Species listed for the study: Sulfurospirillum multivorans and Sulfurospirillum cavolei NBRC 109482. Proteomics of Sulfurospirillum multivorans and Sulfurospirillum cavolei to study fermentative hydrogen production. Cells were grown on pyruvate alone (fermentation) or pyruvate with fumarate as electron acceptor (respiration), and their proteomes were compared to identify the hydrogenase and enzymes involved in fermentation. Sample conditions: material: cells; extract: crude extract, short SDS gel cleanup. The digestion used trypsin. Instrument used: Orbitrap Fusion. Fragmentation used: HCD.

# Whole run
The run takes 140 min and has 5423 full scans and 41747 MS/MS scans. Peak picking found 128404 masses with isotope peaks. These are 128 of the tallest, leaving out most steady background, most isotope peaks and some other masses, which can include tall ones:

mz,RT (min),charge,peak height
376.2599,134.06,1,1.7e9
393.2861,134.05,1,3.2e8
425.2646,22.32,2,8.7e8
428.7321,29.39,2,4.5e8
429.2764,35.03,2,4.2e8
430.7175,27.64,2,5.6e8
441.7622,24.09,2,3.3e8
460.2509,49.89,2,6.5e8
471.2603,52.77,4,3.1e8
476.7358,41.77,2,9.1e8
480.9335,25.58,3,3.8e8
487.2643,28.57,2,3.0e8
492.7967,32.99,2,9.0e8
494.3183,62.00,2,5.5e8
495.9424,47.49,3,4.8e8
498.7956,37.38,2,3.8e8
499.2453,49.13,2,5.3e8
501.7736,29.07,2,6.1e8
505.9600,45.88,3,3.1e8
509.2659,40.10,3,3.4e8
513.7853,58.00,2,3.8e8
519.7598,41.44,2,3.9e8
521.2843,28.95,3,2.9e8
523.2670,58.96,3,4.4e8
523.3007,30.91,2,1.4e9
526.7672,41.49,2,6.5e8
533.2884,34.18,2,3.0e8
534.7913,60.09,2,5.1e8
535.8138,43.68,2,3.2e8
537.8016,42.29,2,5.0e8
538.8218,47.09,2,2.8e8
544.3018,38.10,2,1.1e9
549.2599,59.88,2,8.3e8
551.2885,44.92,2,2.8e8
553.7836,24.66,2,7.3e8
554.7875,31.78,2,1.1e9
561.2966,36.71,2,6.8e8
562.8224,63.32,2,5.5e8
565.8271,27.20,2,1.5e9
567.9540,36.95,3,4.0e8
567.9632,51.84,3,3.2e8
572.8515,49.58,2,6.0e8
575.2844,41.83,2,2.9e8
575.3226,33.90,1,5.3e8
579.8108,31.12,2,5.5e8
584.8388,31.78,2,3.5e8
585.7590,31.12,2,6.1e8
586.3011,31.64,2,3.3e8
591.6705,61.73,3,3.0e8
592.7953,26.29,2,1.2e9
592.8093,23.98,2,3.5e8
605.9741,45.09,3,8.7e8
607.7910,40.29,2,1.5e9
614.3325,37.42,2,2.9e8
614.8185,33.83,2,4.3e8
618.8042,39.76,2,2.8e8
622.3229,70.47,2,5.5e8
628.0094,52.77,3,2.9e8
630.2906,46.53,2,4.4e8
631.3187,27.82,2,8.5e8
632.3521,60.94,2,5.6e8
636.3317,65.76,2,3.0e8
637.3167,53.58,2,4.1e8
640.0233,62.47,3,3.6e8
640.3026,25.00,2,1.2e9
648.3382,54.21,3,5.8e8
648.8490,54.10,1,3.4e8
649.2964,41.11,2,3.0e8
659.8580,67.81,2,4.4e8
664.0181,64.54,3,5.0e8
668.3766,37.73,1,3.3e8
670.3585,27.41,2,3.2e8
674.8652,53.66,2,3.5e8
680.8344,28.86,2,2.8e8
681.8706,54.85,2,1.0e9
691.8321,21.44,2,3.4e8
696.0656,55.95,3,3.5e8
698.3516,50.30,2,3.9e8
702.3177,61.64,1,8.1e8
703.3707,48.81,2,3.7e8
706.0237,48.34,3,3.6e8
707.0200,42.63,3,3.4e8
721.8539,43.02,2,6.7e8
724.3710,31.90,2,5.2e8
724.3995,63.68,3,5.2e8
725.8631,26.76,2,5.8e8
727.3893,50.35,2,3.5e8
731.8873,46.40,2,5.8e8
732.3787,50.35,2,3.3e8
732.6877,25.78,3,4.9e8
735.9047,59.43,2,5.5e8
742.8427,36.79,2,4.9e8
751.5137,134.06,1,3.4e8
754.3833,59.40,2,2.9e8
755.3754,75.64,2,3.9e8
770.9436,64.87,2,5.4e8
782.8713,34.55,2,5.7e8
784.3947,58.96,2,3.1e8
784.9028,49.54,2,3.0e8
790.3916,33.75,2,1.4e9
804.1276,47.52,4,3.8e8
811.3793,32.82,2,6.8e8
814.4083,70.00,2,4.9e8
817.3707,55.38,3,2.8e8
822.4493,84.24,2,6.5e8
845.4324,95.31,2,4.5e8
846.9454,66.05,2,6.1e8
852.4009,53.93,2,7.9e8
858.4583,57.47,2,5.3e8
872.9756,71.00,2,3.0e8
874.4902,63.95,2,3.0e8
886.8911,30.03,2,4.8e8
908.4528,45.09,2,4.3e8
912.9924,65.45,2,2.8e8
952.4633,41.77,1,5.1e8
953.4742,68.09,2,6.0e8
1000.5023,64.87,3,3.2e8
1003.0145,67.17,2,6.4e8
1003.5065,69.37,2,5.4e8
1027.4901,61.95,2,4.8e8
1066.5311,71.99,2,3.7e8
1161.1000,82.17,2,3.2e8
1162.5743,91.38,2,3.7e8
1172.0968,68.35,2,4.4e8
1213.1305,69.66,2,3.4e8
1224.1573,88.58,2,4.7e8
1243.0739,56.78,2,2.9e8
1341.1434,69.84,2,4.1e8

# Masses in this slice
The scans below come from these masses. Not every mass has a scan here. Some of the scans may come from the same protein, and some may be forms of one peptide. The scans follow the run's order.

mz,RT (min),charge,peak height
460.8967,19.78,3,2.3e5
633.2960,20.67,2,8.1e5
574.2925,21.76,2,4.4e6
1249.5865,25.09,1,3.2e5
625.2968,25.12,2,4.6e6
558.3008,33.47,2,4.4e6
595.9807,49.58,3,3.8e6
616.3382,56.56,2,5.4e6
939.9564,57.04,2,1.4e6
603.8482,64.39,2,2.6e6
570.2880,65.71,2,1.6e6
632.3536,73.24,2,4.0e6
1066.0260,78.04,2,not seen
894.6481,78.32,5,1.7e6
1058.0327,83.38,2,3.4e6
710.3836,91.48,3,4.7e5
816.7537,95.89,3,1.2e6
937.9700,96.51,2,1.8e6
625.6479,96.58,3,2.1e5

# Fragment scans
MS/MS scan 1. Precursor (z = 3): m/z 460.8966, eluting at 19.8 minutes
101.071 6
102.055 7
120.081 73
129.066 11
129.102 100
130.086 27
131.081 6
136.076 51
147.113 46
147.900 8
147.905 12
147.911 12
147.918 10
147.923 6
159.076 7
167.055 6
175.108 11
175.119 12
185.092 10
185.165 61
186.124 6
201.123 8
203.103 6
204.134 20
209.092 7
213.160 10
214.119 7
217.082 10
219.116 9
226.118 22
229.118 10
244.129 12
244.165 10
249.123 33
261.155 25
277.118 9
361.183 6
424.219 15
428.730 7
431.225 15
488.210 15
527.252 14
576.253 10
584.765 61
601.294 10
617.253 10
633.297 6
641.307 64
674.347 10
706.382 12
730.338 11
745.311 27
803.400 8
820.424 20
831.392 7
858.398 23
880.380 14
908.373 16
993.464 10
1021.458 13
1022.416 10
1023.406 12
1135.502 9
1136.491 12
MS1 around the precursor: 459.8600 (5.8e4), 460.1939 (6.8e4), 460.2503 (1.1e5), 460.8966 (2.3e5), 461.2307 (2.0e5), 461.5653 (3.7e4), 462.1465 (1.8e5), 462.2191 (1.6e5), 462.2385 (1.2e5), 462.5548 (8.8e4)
Likeliest peptide: VIDRTDEQYNK - firm, 99%
Ions assigned: immonium Q at 101.071, immonium E at 102.055, y1-H2O at 129.102, y1-NH3 at 130.086, y2(2+) at 131.081, immonium Y at 136.076, y1 at 147.113, a2 at 185.165, b2 at 213.160, y2-NH3 at 244.129, y2 at 261.155, y3 at 424.219, internal DRTD at 488.210, y8(2+) at 527.252, y9-NH3(2+) at 576.253, y9(2+) at 584.765, y10(2+) at 641.307

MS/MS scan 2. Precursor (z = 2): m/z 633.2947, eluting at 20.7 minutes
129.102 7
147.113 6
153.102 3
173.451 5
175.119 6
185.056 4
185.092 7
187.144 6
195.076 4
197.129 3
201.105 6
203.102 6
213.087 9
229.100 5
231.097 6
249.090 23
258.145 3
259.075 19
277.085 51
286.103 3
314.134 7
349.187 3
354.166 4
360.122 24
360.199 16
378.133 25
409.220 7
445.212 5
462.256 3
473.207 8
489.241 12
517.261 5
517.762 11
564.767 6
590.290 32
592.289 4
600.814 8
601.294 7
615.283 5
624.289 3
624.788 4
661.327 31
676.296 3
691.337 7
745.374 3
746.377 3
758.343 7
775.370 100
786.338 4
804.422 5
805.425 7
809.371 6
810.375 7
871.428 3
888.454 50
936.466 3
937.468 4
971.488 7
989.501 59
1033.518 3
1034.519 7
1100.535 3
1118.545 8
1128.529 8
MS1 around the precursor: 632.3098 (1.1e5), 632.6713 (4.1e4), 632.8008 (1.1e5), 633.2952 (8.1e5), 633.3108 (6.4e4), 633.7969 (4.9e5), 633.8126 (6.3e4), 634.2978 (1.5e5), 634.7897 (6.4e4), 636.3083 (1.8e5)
Likeliest peptide: M[Oxidation]ETINATEGGAR - firm, 99%
Ions assigned: y1 at 175.119, internal ET-CO at 203.102, b2-CH4SO at 213.087, internal ET at 231.097, a2 at 249.090, b2-H2O at 259.075, b2 at 277.085, b3-CH4SO at 314.134, b3-H2O at 360.122, y4 at 360.199, b3 at 378.133, b4-H2O at 473.207, y5 at 489.241, y6 at 590.290, prec-CH4SO(2+) at 601.294, prec-H2O(2+) at 624.289, prec-H2O(2+) M+1 at 624.788, y7 at 661.327, b6 at 676.296, y8-NH3 at 758.343, y8 at 775.370, y9-NH3 at 871.428, y9 at 888.454, y10-H2O at 971.488, y10 at 989.501, y11-H2O at 1100.535, y11 at 1118.545

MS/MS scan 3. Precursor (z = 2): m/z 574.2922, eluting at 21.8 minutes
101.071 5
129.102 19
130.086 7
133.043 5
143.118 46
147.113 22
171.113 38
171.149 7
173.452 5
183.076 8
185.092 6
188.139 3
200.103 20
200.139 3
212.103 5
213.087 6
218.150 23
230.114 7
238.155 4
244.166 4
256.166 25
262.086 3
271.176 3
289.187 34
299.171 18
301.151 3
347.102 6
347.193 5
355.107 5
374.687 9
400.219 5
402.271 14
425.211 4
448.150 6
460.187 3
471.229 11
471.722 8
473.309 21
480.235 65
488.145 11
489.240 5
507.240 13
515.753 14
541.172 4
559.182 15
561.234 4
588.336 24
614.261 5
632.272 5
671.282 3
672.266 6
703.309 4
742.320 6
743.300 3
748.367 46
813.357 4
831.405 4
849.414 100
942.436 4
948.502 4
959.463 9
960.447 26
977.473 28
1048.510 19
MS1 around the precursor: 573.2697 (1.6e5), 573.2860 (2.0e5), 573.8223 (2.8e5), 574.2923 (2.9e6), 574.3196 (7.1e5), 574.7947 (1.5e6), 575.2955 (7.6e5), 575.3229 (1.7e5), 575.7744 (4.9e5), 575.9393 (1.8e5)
Likeliest peptide: VAQTC[Carbamidomethyl]DALAAK - firm, 99%
Ions assigned: immonium Q at 101.071, y1-H2O at 129.102, y1-NH3 at 130.086, immonium C(cam) at 133.043, a2 at 143.118, y1 at 147.113, b2 at 171.113, internal AQ at 200.103, y2-H2O at 200.139, internal QT-H2O at 212.103, y2 at 218.150, internal QT at 230.114, internal ALA at 256.166, internal TC[Carbamidomethyl] at 262.086, a3 at 271.176, y3 at 289.187, b3 at 299.171, internal AQT at 301.151, internal C[Carbamidomethyl]DA at 347.102, y7(2+) at 374.687, b4 at 400.219, y4 at 402.271, y8(2+) at 425.211, internal TC[Carbamidomethyl]DA at 448.150, internal C[Carbamidomethyl]DAL at 460.187, y5 at 473.309, y9-H2O(2+) at 480.235, y9(2+) at 489.240, y10-H2O(2+) at 515.753, y6 at 588.336, y7 at 748.367, y8-H2O at 831.405, y8 at 849.414, y9-H2O at 959.463, y9-NH3 at 960.447, y9 at 977.473, y10 at 1048.510

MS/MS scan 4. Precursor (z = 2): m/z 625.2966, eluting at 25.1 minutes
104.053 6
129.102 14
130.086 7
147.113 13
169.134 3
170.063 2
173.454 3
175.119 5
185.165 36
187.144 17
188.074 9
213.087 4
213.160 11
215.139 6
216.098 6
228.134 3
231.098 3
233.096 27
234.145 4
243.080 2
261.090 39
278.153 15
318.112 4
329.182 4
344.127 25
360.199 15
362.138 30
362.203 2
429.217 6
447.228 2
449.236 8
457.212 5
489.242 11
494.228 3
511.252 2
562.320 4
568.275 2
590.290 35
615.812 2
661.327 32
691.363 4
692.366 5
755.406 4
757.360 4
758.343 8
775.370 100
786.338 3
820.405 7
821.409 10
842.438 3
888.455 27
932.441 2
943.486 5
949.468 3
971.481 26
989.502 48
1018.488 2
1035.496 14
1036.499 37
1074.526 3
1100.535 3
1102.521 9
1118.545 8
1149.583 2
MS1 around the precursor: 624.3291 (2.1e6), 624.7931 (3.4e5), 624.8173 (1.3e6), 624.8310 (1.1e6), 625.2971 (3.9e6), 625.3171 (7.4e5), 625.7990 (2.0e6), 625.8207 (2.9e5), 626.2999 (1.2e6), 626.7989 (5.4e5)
Against scan 2, the neutral mass is about 16.00 Da lighter. Shared peaks include that scan's y4, y5, y6, y7, y8, y9, y10 and y11. Shifted by that mass: that scan's b2 to 261.090, b3 to 362.138.
Likeliest peptide: METINATEGGAR - firm, 99%
Ions assigned: immonium M at 104.053, y1 at 175.119, internal TI-CO at 187.144, internal ET-H2O at 213.087, internal TI at 215.139, internal ET at 231.098, a2 at 233.096, b2-H2O at 243.080, b2 at 261.090, internal TIN at 329.182, b3-H2O at 344.127, y4 at 360.199, b3 at 362.138, b4-H2O at 457.212, y5 at 489.242, y6 at 590.290, y7 at 661.327, y8-H2O at 757.360, y8-NH3 at 758.343, y8 at 775.370, y9 at 888.455, y10 at 989.502, y11-H2O at 1100.535, y11 at 1118.545
Likely co-fragmented peptide: INERLESEMK [z=2] - y1 at 147.113, b2 at 228.134, y2 at 278.153, y4 at 494.228, b6 at 755.406, b7 at 842.438, b8 at 971.481, b9 at 1102.521

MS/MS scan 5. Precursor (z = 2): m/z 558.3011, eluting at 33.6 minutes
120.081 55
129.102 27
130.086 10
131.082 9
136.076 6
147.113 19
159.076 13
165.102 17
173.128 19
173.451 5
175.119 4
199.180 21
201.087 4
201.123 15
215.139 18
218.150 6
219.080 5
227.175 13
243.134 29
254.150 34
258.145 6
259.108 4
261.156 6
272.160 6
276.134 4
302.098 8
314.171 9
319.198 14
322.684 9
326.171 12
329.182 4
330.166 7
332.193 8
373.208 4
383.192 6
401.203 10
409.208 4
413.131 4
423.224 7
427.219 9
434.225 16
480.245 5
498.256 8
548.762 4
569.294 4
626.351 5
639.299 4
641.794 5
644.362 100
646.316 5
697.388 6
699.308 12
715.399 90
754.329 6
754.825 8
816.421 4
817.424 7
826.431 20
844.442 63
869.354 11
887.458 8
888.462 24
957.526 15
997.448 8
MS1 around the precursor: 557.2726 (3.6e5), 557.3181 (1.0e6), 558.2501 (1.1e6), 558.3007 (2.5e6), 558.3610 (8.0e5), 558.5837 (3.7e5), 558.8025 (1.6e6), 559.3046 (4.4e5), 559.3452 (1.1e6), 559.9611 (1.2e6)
Likeliest peptide: ASLEAPIDTAK - firm, 99%
Ions assigned: y1-H2O at 129.102, y1-NH3 at 130.086, a2 at 131.082, y1 at 147.113, b2 at 159.076, internal EA at 201.087, y2-NH3 at 201.123, internal LE-CO at 215.139, y2 at 218.150, internal LE at 243.134, b3-H2O at 254.150, b3 at 272.160, y6-NH3(2+) at 314.171, y3 at 319.198, y6(2+) at 322.684, internal PID at 326.171, internal SLE at 330.166, a4 at 373.208, b4-H2O at 383.192, b4 at 401.203, internal PIDT at 427.219, y4 at 434.225, internal PIDTA at 498.256, b6 at 569.294, y6-H2O at 626.351, y6 at 644.362, y7-H2O at 697.388, y7 at 715.399, y8-H2O at 826.431, y8 at 844.442, y9 at 957.526

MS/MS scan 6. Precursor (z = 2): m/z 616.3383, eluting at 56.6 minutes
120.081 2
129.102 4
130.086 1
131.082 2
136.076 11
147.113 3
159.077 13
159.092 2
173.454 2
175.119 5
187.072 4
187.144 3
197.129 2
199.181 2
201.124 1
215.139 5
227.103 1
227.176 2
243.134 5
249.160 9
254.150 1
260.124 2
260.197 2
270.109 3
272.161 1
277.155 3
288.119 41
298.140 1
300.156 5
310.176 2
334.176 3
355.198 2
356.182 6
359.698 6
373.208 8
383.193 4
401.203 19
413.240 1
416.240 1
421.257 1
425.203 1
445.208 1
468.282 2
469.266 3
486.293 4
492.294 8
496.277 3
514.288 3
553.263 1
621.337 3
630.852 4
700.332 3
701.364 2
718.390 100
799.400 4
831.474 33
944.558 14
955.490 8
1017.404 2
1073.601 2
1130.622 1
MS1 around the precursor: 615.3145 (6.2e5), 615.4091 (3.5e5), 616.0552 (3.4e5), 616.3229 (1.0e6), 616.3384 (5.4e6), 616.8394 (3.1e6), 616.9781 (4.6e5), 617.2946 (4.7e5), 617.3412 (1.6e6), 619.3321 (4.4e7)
Likeliest peptide: TGEILPEAFVR - firm, 99%
Ions assigned: immonium F at 120.081, a2 at 131.082, b2 at 159.077, y1 at 175.119, internal GE at 187.072, internal IL-CO at 199.181, internal EI-CO at 215.139, internal PE at 227.103, internal IL at 227.176, internal EI at 243.134, a3 at 260.124, b3-H2O at 270.109, b3 at 288.119, internal PEA at 298.140, internal GEI at 300.156, y6(2+) at 359.698, a4 at 373.208, b4-H2O at 383.193, b4 at 401.203, internal GEIL at 413.240, y7(2+) at 416.240, y3 at 421.257, internal PEAF at 445.208, a5 at 486.293, y4 at 492.294, b5-H2O at 496.277, b5 at 514.288, y5 at 621.337, y6-NH3 at 701.364, y6 at 718.390, y7 at 831.474, y8 at 944.558, y9 at 1073.601, y10 at 1130.622
Likely co-fragmented peptide: YLGVVFQDYK [z=2] - y1 at 147.113, b2 at 277.155, y2 at 310.176, b3 at 334.176, y3 at 425.203, y4 at 553.263, y5 at 700.332, y6 at 799.400, y8 at 955.490

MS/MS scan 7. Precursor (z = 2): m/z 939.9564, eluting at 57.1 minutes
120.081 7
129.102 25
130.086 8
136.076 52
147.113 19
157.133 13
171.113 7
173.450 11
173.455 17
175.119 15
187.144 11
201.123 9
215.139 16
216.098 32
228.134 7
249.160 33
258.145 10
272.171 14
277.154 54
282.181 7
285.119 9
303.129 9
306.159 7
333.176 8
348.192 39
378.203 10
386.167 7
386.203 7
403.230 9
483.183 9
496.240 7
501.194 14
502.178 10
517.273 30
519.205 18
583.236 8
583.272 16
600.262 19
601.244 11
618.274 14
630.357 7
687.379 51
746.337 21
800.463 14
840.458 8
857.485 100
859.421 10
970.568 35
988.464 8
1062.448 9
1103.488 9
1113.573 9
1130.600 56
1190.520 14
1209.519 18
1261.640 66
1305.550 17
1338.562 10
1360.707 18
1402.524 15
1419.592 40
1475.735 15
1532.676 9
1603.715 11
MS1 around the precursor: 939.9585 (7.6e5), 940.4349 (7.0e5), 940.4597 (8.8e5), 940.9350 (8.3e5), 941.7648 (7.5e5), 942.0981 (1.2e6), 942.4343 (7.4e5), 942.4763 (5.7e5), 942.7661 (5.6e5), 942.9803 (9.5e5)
Likeliest peptide: TNSTDVMC[Carbamidomethyl]IGLGLNQQK - firm, 99%
Ions assigned: y1-H2O at 129.102, y1-NH3 at 130.086, y1 at 147.113, internal IG at 171.113, b2 at 216.098, internal LN at 228.134, y2-NH3 at 258.145, b3-H2O at 285.119, b3 at 303.129, b4-H2O at 386.167, y3-NH3 at 386.203, y3 at 403.230, b5-H2O at 501.194, b5-NH3 at 502.178, y4 at 517.273, b5 at 519.205, b6-H2O at 600.262, b6-NH3 at 601.244, b6 at 618.274, y5 at 630.357, y6 at 687.379, y7 at 800.463, y8-NH3 at 840.458, y8 at 857.485, y9 at 970.568, y10-NH3 at 1113.573, y10 at 1130.600, y11 at 1261.640, y12 at 1360.707, y13 at 1475.735

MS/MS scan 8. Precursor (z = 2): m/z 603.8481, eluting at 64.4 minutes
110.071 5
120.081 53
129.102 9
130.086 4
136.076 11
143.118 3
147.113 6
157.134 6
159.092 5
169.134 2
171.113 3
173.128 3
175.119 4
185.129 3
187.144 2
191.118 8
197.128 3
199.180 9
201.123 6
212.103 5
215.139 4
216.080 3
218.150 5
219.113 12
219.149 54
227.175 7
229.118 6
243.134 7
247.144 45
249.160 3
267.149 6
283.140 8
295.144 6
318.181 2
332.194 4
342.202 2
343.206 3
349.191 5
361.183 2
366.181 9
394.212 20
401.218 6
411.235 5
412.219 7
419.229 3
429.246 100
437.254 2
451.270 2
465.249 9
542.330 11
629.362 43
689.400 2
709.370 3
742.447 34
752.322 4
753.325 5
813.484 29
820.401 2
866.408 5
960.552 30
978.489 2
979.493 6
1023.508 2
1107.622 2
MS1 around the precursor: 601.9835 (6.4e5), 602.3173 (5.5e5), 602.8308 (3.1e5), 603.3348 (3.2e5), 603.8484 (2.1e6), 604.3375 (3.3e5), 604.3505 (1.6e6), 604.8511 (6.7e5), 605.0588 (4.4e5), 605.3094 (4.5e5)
Likeliest peptide: VFFAISLPNAK - tentative, 50%; else VFFAISIPNAK - tentative, 50%
Leucine and isoleucine cannot be told apart here.
Ions assigned, assuming the first: immonium F at 120.081, y1-H2O at 129.102, y1-NH3 at 130.086, y1 at 147.113, internal AI-CO at 157.134, internal AI at 185.129, internal FA-CO at 191.118, y2-NH3 at 201.123, internal PN at 212.103, y2 at 218.150, internal FA at 219.113, a2 at 219.149, b2 at 247.144, internal FF-CO at 267.149, internal PNA at 283.140, internal FF at 295.144, y3 at 332.194, internal FFA at 366.181, b3 at 394.212, y4-H2O at 411.235, y4-NH3 at 412.219, internal FAIS at 419.229, y4 at 429.246, a4 at 437.254, b4 at 465.249, y5 at 542.330, y6 at 629.362, y7 at 742.447, y8 at 813.484, y9 at 960.552, y10 at 1107.622

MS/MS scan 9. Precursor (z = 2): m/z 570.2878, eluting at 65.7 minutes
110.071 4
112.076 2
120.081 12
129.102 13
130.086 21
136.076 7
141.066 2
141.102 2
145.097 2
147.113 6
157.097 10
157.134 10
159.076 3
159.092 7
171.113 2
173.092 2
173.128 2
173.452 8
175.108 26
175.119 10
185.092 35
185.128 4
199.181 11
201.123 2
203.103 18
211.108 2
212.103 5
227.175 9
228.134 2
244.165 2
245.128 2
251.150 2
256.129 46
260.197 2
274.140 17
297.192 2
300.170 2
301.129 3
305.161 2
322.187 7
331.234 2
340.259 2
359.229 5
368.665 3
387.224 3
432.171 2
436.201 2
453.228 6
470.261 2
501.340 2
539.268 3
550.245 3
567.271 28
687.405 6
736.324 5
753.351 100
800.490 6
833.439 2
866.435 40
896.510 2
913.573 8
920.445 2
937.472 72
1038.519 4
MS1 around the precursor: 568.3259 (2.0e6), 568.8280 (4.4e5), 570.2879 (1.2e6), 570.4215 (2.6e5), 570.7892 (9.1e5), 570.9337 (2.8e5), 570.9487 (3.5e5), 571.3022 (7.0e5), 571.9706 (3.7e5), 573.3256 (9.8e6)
Likeliest peptide: TTAIWNMFR - firm, 99%
Ions assigned: immonium F at 120.081, internal TA-CO at 145.097, internal AI-CO at 157.134, immonium W at 159.092, internal TA at 173.092, a2 at 175.108, y1 at 175.119, b2-H2O at 185.092, internal AI at 185.128, b2 at 203.103, b3-H2O at 256.129, b3 at 274.140, internal IW at 300.170, internal WN at 301.129, y2-NH3 at 305.161, y2 at 322.187, a4 at 359.229, y5-NH3(2+) at 368.665, b4 at 387.224, internal WNM at 432.171, y3-NH3 at 436.201, y3 at 453.228, y4-NH3 at 550.245, y4 at 567.271, y5-NH3 at 736.324, y5 at 753.351, y6 at 866.435, y7-NH3 at 920.445, y7 at 937.472, y8 at 1038.519
Likely co-fragmented peptide: ILIIADGILAK [z=2] - y1 at 147.113, b2 at 227.175, y3 at 331.234, b3 at 340.259, y5 at 501.340, y7 at 687.405, y8 at 800.490, y9 at 913.573

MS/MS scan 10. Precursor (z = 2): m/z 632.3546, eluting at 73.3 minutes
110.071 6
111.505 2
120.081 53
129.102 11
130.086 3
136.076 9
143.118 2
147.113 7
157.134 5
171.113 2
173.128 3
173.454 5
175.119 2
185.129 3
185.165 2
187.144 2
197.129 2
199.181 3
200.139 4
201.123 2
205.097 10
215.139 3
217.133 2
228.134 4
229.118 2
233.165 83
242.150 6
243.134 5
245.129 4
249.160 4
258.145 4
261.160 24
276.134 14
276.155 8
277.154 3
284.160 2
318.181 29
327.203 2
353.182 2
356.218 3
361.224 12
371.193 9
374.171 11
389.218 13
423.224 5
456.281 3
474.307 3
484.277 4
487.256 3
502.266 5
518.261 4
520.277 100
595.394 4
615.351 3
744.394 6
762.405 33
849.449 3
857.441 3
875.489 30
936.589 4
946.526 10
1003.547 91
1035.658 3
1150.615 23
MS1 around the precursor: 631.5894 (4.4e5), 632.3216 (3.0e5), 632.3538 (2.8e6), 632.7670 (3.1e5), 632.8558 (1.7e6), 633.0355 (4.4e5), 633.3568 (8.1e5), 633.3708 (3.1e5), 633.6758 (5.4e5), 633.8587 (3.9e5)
Likeliest peptide: IFGAIELPFEK - firm, 99%
Ions assigned: immonium F at 120.081, y1-H2O at 129.102, y1-NH3 at 130.086, y1 at 147.113, internal AI-CO at 157.134, internal AI at 185.129, internal FG at 205.097, internal IE-CO at 215.139, internal PF-CO at 217.133, a2 at 233.165, internal GAI at 242.150, internal IE at 243.134, internal PF at 245.129, y2-H2O at 258.145, b2 at 261.160, internal FGA at 276.134, y2 at 276.155, b3 at 318.181, internal IEL at 356.218, a4 at 361.224, internal GAIE at 371.193, internal PFE at 374.171, b4 at 389.218, y3 at 423.224, internal ELPF at 487.256, y4-H2O at 502.266, y4 at 520.277, y5-H2O at 615.351, y6-H2O at 744.394, y6 at 762.405, y7 at 875.489, y8 at 946.526, y9 at 1003.547, y10 at 1150.615
Likely co-fragmented peptide: NLVEVLPLIPR [z=2] - y1 at 175.119, b2 at 228.134, b3 at 327.203, y5 at 595.394, y8 at 936.589, y9 at 1035.658

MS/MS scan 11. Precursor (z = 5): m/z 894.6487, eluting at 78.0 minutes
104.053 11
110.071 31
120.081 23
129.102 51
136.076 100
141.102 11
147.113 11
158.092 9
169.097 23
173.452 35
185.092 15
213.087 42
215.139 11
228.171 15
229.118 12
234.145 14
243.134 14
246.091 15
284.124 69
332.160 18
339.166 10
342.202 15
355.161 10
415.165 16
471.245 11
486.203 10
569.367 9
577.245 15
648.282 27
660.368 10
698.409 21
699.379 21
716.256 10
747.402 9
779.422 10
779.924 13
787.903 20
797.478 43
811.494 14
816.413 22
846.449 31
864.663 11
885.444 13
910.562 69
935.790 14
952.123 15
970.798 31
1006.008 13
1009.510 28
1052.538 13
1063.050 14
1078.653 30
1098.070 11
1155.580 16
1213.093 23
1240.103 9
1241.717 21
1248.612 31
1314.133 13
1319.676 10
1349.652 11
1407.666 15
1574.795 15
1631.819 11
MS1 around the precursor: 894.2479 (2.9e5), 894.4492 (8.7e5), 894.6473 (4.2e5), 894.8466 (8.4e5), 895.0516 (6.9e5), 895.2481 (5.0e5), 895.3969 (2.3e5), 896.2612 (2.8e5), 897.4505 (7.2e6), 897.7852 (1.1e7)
Likeliest peptide: unassigned

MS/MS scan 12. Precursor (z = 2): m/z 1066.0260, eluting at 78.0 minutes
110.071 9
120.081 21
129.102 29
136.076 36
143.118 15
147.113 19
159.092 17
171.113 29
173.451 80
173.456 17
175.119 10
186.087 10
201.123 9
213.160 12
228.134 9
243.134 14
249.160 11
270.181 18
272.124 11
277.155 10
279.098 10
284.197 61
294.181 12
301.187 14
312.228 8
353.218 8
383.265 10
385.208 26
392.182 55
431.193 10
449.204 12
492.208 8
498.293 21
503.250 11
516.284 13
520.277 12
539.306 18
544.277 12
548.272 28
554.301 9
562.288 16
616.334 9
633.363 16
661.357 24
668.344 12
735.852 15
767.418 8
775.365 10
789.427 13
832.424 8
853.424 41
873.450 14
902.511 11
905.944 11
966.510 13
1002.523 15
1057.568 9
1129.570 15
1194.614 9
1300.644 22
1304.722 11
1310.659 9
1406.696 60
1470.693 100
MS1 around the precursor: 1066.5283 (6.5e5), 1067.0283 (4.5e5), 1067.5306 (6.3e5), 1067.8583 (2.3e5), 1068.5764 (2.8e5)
Likeliest peptide: GILYDVPDEYLGQNM[Oxidation]LFK - firm, 99%
Ions assigned: immonium F at 120.081, y1-H2O at 129.102, immonium Y at 136.076, a2 at 143.118, y1 at 147.113, b2 at 171.113, y2-NH3 at 277.155, b3 at 284.197, y2 at 294.181, internal LYD at 392.182, b5-H2O at 544.277, y4 at 554.301, b5 at 562.288, a6 at 633.363, b6 at 661.357, y5 at 668.344, y12(2+) at 735.852, y7-CH4SO at 789.427, y7 at 853.424, y8-CH4SO at 902.511, y8 at 966.510, y9 at 1129.570, y10-CH4SO at 1194.614, y12-CH4SO at 1406.696, y12 at 1470.693

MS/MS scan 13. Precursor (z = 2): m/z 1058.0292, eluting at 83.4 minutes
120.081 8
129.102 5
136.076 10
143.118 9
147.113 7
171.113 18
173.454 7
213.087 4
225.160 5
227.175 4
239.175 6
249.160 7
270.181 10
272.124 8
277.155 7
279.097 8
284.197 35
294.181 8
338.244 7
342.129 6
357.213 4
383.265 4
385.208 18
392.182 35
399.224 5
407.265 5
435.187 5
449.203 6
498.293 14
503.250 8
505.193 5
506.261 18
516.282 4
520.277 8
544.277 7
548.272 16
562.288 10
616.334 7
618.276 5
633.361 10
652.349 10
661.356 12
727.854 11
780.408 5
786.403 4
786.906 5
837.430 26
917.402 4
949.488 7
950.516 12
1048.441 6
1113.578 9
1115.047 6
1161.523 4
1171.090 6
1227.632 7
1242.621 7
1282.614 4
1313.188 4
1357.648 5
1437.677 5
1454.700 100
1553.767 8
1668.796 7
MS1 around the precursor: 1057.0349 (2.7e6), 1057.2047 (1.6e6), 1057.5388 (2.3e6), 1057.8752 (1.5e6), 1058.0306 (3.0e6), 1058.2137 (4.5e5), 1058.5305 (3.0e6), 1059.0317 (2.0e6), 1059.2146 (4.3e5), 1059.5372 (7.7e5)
Compared with scan 12, the neutral mass is about 15.99 Da lighter. Recurring here: scan 12's b2, b3, b5, b6, y1 and y2. Moved by the same mass: that scan's y5 to 652.349, y7 to 837.430, y8 to 950.516, y9 to 1113.578, y12 to 1454.700.
Likeliest peptide: GILYDVPDEYLGQNMLFK - firm, 99%
Ions assigned: immonium F at 120.081, y1-H2O at 129.102, immonium Y at 136.076, a2 at 143.118, y1 at 147.113, b2 at 171.113, internal PD at 213.087, internal IL at 227.175, y2-NH3 at 277.155, internal YD at 279.097, b3 at 284.197, y2 at 294.181, internal PDE at 342.129, internal LYD at 392.182, y3 at 407.265, internal PDEY at 505.193, b5-H2O at 544.277, b5 at 562.288, internal PDEYL at 618.276, a6 at 633.361, y5 at 652.349, b6 at 661.356, y12(2+) at 727.854, y6 at 780.408, y7 at 837.430, y8 at 950.516, y9 at 1113.578, y10 at 1242.621, y11 at 1357.648, y12-NH3 at 1437.677, y12 at 1454.700, y13 at 1553.767, y14 at 1668.796

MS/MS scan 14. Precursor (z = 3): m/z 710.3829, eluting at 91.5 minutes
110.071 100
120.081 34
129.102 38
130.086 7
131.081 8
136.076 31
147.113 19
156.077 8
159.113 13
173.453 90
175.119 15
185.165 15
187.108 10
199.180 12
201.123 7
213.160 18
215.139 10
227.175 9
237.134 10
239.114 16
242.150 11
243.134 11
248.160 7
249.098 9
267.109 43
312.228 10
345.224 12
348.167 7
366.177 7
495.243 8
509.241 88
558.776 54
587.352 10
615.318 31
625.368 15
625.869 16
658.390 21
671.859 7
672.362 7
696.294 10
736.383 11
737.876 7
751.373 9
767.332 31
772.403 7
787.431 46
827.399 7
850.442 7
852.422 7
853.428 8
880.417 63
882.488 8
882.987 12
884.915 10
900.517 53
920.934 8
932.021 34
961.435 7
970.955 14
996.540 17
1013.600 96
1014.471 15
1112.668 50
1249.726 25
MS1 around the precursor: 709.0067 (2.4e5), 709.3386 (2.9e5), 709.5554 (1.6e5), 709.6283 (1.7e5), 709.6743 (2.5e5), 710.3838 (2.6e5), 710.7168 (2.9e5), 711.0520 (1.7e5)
Likeliest peptide: HEVSNEAIHVLLEAIEGIR - firm, 99%
Ions assigned: immonium H at 110.071, internal VS-CO at 159.113, y1 at 175.119, internal VL-CO at 185.165, internal VS at 187.108, internal LL-CO at 199.180, internal VL at 213.160, internal LE-CO at 215.139, internal LL at 227.175, internal HV at 237.134, a2 at 239.114, internal LE at 243.134, b2-H2O at 249.098, b2 at 267.109, y3 at 345.224, b3-H2O at 348.167, b3 at 366.177, b9(2+) at 509.241, b10(2+) at 558.776, y5 at 587.352, b11(2+) at 615.318, y11(2+) at 625.368, y11(2+) M+1 at 625.869, y6 at 658.390, b12(2+) at 671.859, b12(2+) M+1 at 672.362, b6 at 696.294, b13(2+) at 736.383, b7 at 767.332, y7 at 787.431, a8 at 852.422, b8 at 880.417, y16(2+) at 882.488, y16(2+) M+1 at 882.987, y8 at 900.517, y17(2+) at 932.021, y18(2+) at 996.540, y9 at 1013.600, y10 at 1112.668, y11 at 1249.726

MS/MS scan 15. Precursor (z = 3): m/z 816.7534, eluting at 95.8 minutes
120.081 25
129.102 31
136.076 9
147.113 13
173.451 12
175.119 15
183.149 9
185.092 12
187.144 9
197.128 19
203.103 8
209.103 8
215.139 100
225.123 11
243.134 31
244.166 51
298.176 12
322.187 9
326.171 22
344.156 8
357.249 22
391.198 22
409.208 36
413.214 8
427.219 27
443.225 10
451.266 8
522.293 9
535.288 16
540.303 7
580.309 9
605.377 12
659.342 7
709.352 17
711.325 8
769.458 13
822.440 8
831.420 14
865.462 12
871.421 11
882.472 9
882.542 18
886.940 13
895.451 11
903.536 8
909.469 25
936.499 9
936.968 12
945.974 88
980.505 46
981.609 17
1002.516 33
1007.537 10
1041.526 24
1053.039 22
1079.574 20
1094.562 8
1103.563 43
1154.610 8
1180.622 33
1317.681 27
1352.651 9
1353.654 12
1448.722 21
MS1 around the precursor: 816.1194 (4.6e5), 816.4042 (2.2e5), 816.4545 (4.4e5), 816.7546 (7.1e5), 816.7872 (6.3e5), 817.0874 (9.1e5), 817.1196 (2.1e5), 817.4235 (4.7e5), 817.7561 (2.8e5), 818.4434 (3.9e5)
Likeliest peptide: EITTITQNVMHTVASIEEYLR - firm, 99%
Ions assigned: immonium Y at 136.076, y1 at 175.119, internal TT-H2O at 185.092, internal TT at 203.103, a2 at 215.139, b2-H2O at 225.123, b2 at 243.134, b3-H2O at 326.171, internal TQN at 344.156, b4-H2O at 427.219, internal TQNV at 443.225, y3 at 451.266, b5-H2O at 540.303, y4 at 580.309, y11(2+) at 659.342, y5 at 709.352, y6 at 822.440, y14(2+) at 831.420, y15-NH3(2+) at 886.940, y15(2+) at 895.451, y7 at 909.469, y16-H2O(2+) at 936.968, y16(2+) at 945.974, y8 at 980.505, y17(2+) at 1002.516, y18(2+) at 1053.039, y9 at 1079.574, y19-H2O(2+) at 1094.562, y19(2+) at 1103.563, y10 at 1180.622, y11 at 1317.681, b12-NH3 at 1352.651, b12-NH3 M+1 at 1353.654, y12 at 1448.722
Likely co-fragmented peptide: AHILGLMEAASEEIVINNAILPK [z=3] - y1 at 147.113, b2 at 209.103, y2 at 244.166, b3 at 322.187, y3 at 357.249, b6 at 605.377, y7 at 769.458, b8 at 865.462, y8 at 882.542, b9 at 936.499, y9 at 981.609, b10 at 1007.537

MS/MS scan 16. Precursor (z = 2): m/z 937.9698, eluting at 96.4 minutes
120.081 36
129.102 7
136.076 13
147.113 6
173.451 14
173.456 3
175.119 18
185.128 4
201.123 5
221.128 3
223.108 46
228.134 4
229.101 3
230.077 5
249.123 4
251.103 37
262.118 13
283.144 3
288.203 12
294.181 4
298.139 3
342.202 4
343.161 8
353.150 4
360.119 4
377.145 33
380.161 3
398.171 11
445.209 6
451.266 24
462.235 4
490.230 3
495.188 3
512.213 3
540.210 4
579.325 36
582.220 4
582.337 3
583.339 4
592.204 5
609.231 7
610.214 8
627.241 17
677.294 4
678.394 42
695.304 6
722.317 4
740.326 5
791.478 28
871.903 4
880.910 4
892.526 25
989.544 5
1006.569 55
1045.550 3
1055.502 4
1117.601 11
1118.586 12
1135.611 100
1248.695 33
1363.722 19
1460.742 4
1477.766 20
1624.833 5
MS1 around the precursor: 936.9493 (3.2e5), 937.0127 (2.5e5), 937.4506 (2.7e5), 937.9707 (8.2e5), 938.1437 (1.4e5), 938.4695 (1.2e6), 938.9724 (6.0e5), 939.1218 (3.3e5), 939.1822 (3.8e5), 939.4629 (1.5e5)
Likeliest peptide: SYFNDIENTIVQYLR - firm, 99%
Ions assigned: immonium F at 120.081, immonium Y at 136.076, y1 at 175.119, a2 at 223.108, internal VQ at 228.134, internal ND at 230.077, b2 at 251.103, internal FN at 262.118, y2 at 288.203, internal NDI at 343.161, internal FND at 377.145, b3-H2O at 380.161, b3 at 398.171, y3 at 451.266, internal FNDI at 490.230, b4-NH3 at 495.188, b4 at 512.213, internal YFND at 540.210, y4 at 579.325, b5-H2O at 609.231, b5-NH3 at 610.214, b5 at 627.241, y5 at 678.394, b6-H2O at 722.317, b6 at 740.326, y6 at 791.478, y7 at 892.526, y8-NH3 at 989.544, y8 at 1006.569, y9-H2O at 1117.601, y9-NH3 at 1118.586, y9 at 1135.611, y10 at 1248.695, y11 at 1363.722, y12-NH3 at 1460.742, y12 at 1477.766, y13 at 1624.833

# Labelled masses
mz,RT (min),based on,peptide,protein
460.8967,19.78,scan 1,VIDRTDEQYNK,6-hydroxymethylpterin diphosphokinase MptE-like domain-containing protein (A0AA86AQ57)
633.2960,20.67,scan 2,M[Oxidation]ETINATEGGAR,6-hydroxymethylpterin diphosphokinase MptE-like domain-containing protein (A0AA86AQ57)
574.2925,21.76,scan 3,VAQTC[Carbamidomethyl]DALAAK,6-hydroxymethylpterin diphosphokinase MptE-like domain-containing protein (A0AA86AQ57)
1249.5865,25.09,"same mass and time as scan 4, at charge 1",METINATEGGAR,6-hydroxymethylpterin diphosphokinase MptE-like domain-containing protein (A0AA86AQ57)
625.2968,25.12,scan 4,METINATEGGAR,6-hydroxymethylpterin diphosphokinase MptE-like domain-containing protein (A0AA86AQ57)
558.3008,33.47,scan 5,ASLEAPIDTAK,6-hydroxymethylpterin diphosphokinase MptE-like domain-containing protein (A0AA86AQ57)
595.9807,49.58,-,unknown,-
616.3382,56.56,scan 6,TGEILPEAFVR,6-hydroxymethylpterin diphosphokinase MptE-like domain-containing protein (A0AA86AQ57)
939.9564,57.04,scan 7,TNSTDVMC[Carbamidomethyl]IGLGLNQQK,6-hydroxymethylpterin diphosphokinase MptE-like domain-containing protein (A0AA86AQ57)
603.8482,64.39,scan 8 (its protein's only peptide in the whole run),VFFAISLPNAK (I or L uncertain),Molybdenum transport system permease protein ModB (A0AA86DZ86) (rests on one peptide)
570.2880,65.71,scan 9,TTAIWNMFR,6-hydroxymethylpterin diphosphokinase MptE-like domain-containing protein (A0AA86AQ57)
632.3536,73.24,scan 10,IFGAIELPFEK,6-hydroxymethylpterin diphosphokinase MptE-like domain-containing protein (A0AA86AQ57)
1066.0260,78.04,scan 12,GILYDVPDEYLGQNM[Oxidation]LFK,6-hydroxymethylpterin diphosphokinase MptE-like domain-containing protein (A0AA86AQ57)
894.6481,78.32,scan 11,unknown,-
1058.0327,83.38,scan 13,GILYDVPDEYLGQNMLFK,6-hydroxymethylpterin diphosphokinase MptE-like domain-containing protein (A0AA86AQ57)
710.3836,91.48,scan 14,HEVSNEAIHVLLEAIEGIR,6-hydroxymethylpterin diphosphokinase MptE-like domain-containing protein (A0AA86AQ57)
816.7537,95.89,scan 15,EITTITQNVMHTVASIEEYLR,6-hydroxymethylpterin diphosphokinase MptE-like domain-containing protein (A0AA86AQ57)
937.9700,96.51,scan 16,SYFNDIENTIVQYLR,6-hydroxymethylpterin diphosphokinase MptE-like domain-containing protein (A0AA86AQ57)
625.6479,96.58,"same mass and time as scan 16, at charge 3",SYFNDIENTIVQYLR,6-hydroxymethylpterin diphosphokinase MptE-like domain-containing protein (A0AA86AQ57)

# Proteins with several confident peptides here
- Scans 1, 2, 3, 4, 5, 6, 7, 9, 10, 12, 13, 14, 15 and 16: 12 peptides of 6-hydroxymethylpterin diphosphokinase MptE-like domain-containing protein (SMUL_3193, A0AA86AQ57). These scans cover residues 413-421, 435-457, 481-501, 514-543, 659-676, 680-701, 706-716 and 803-834 of its 932 residues.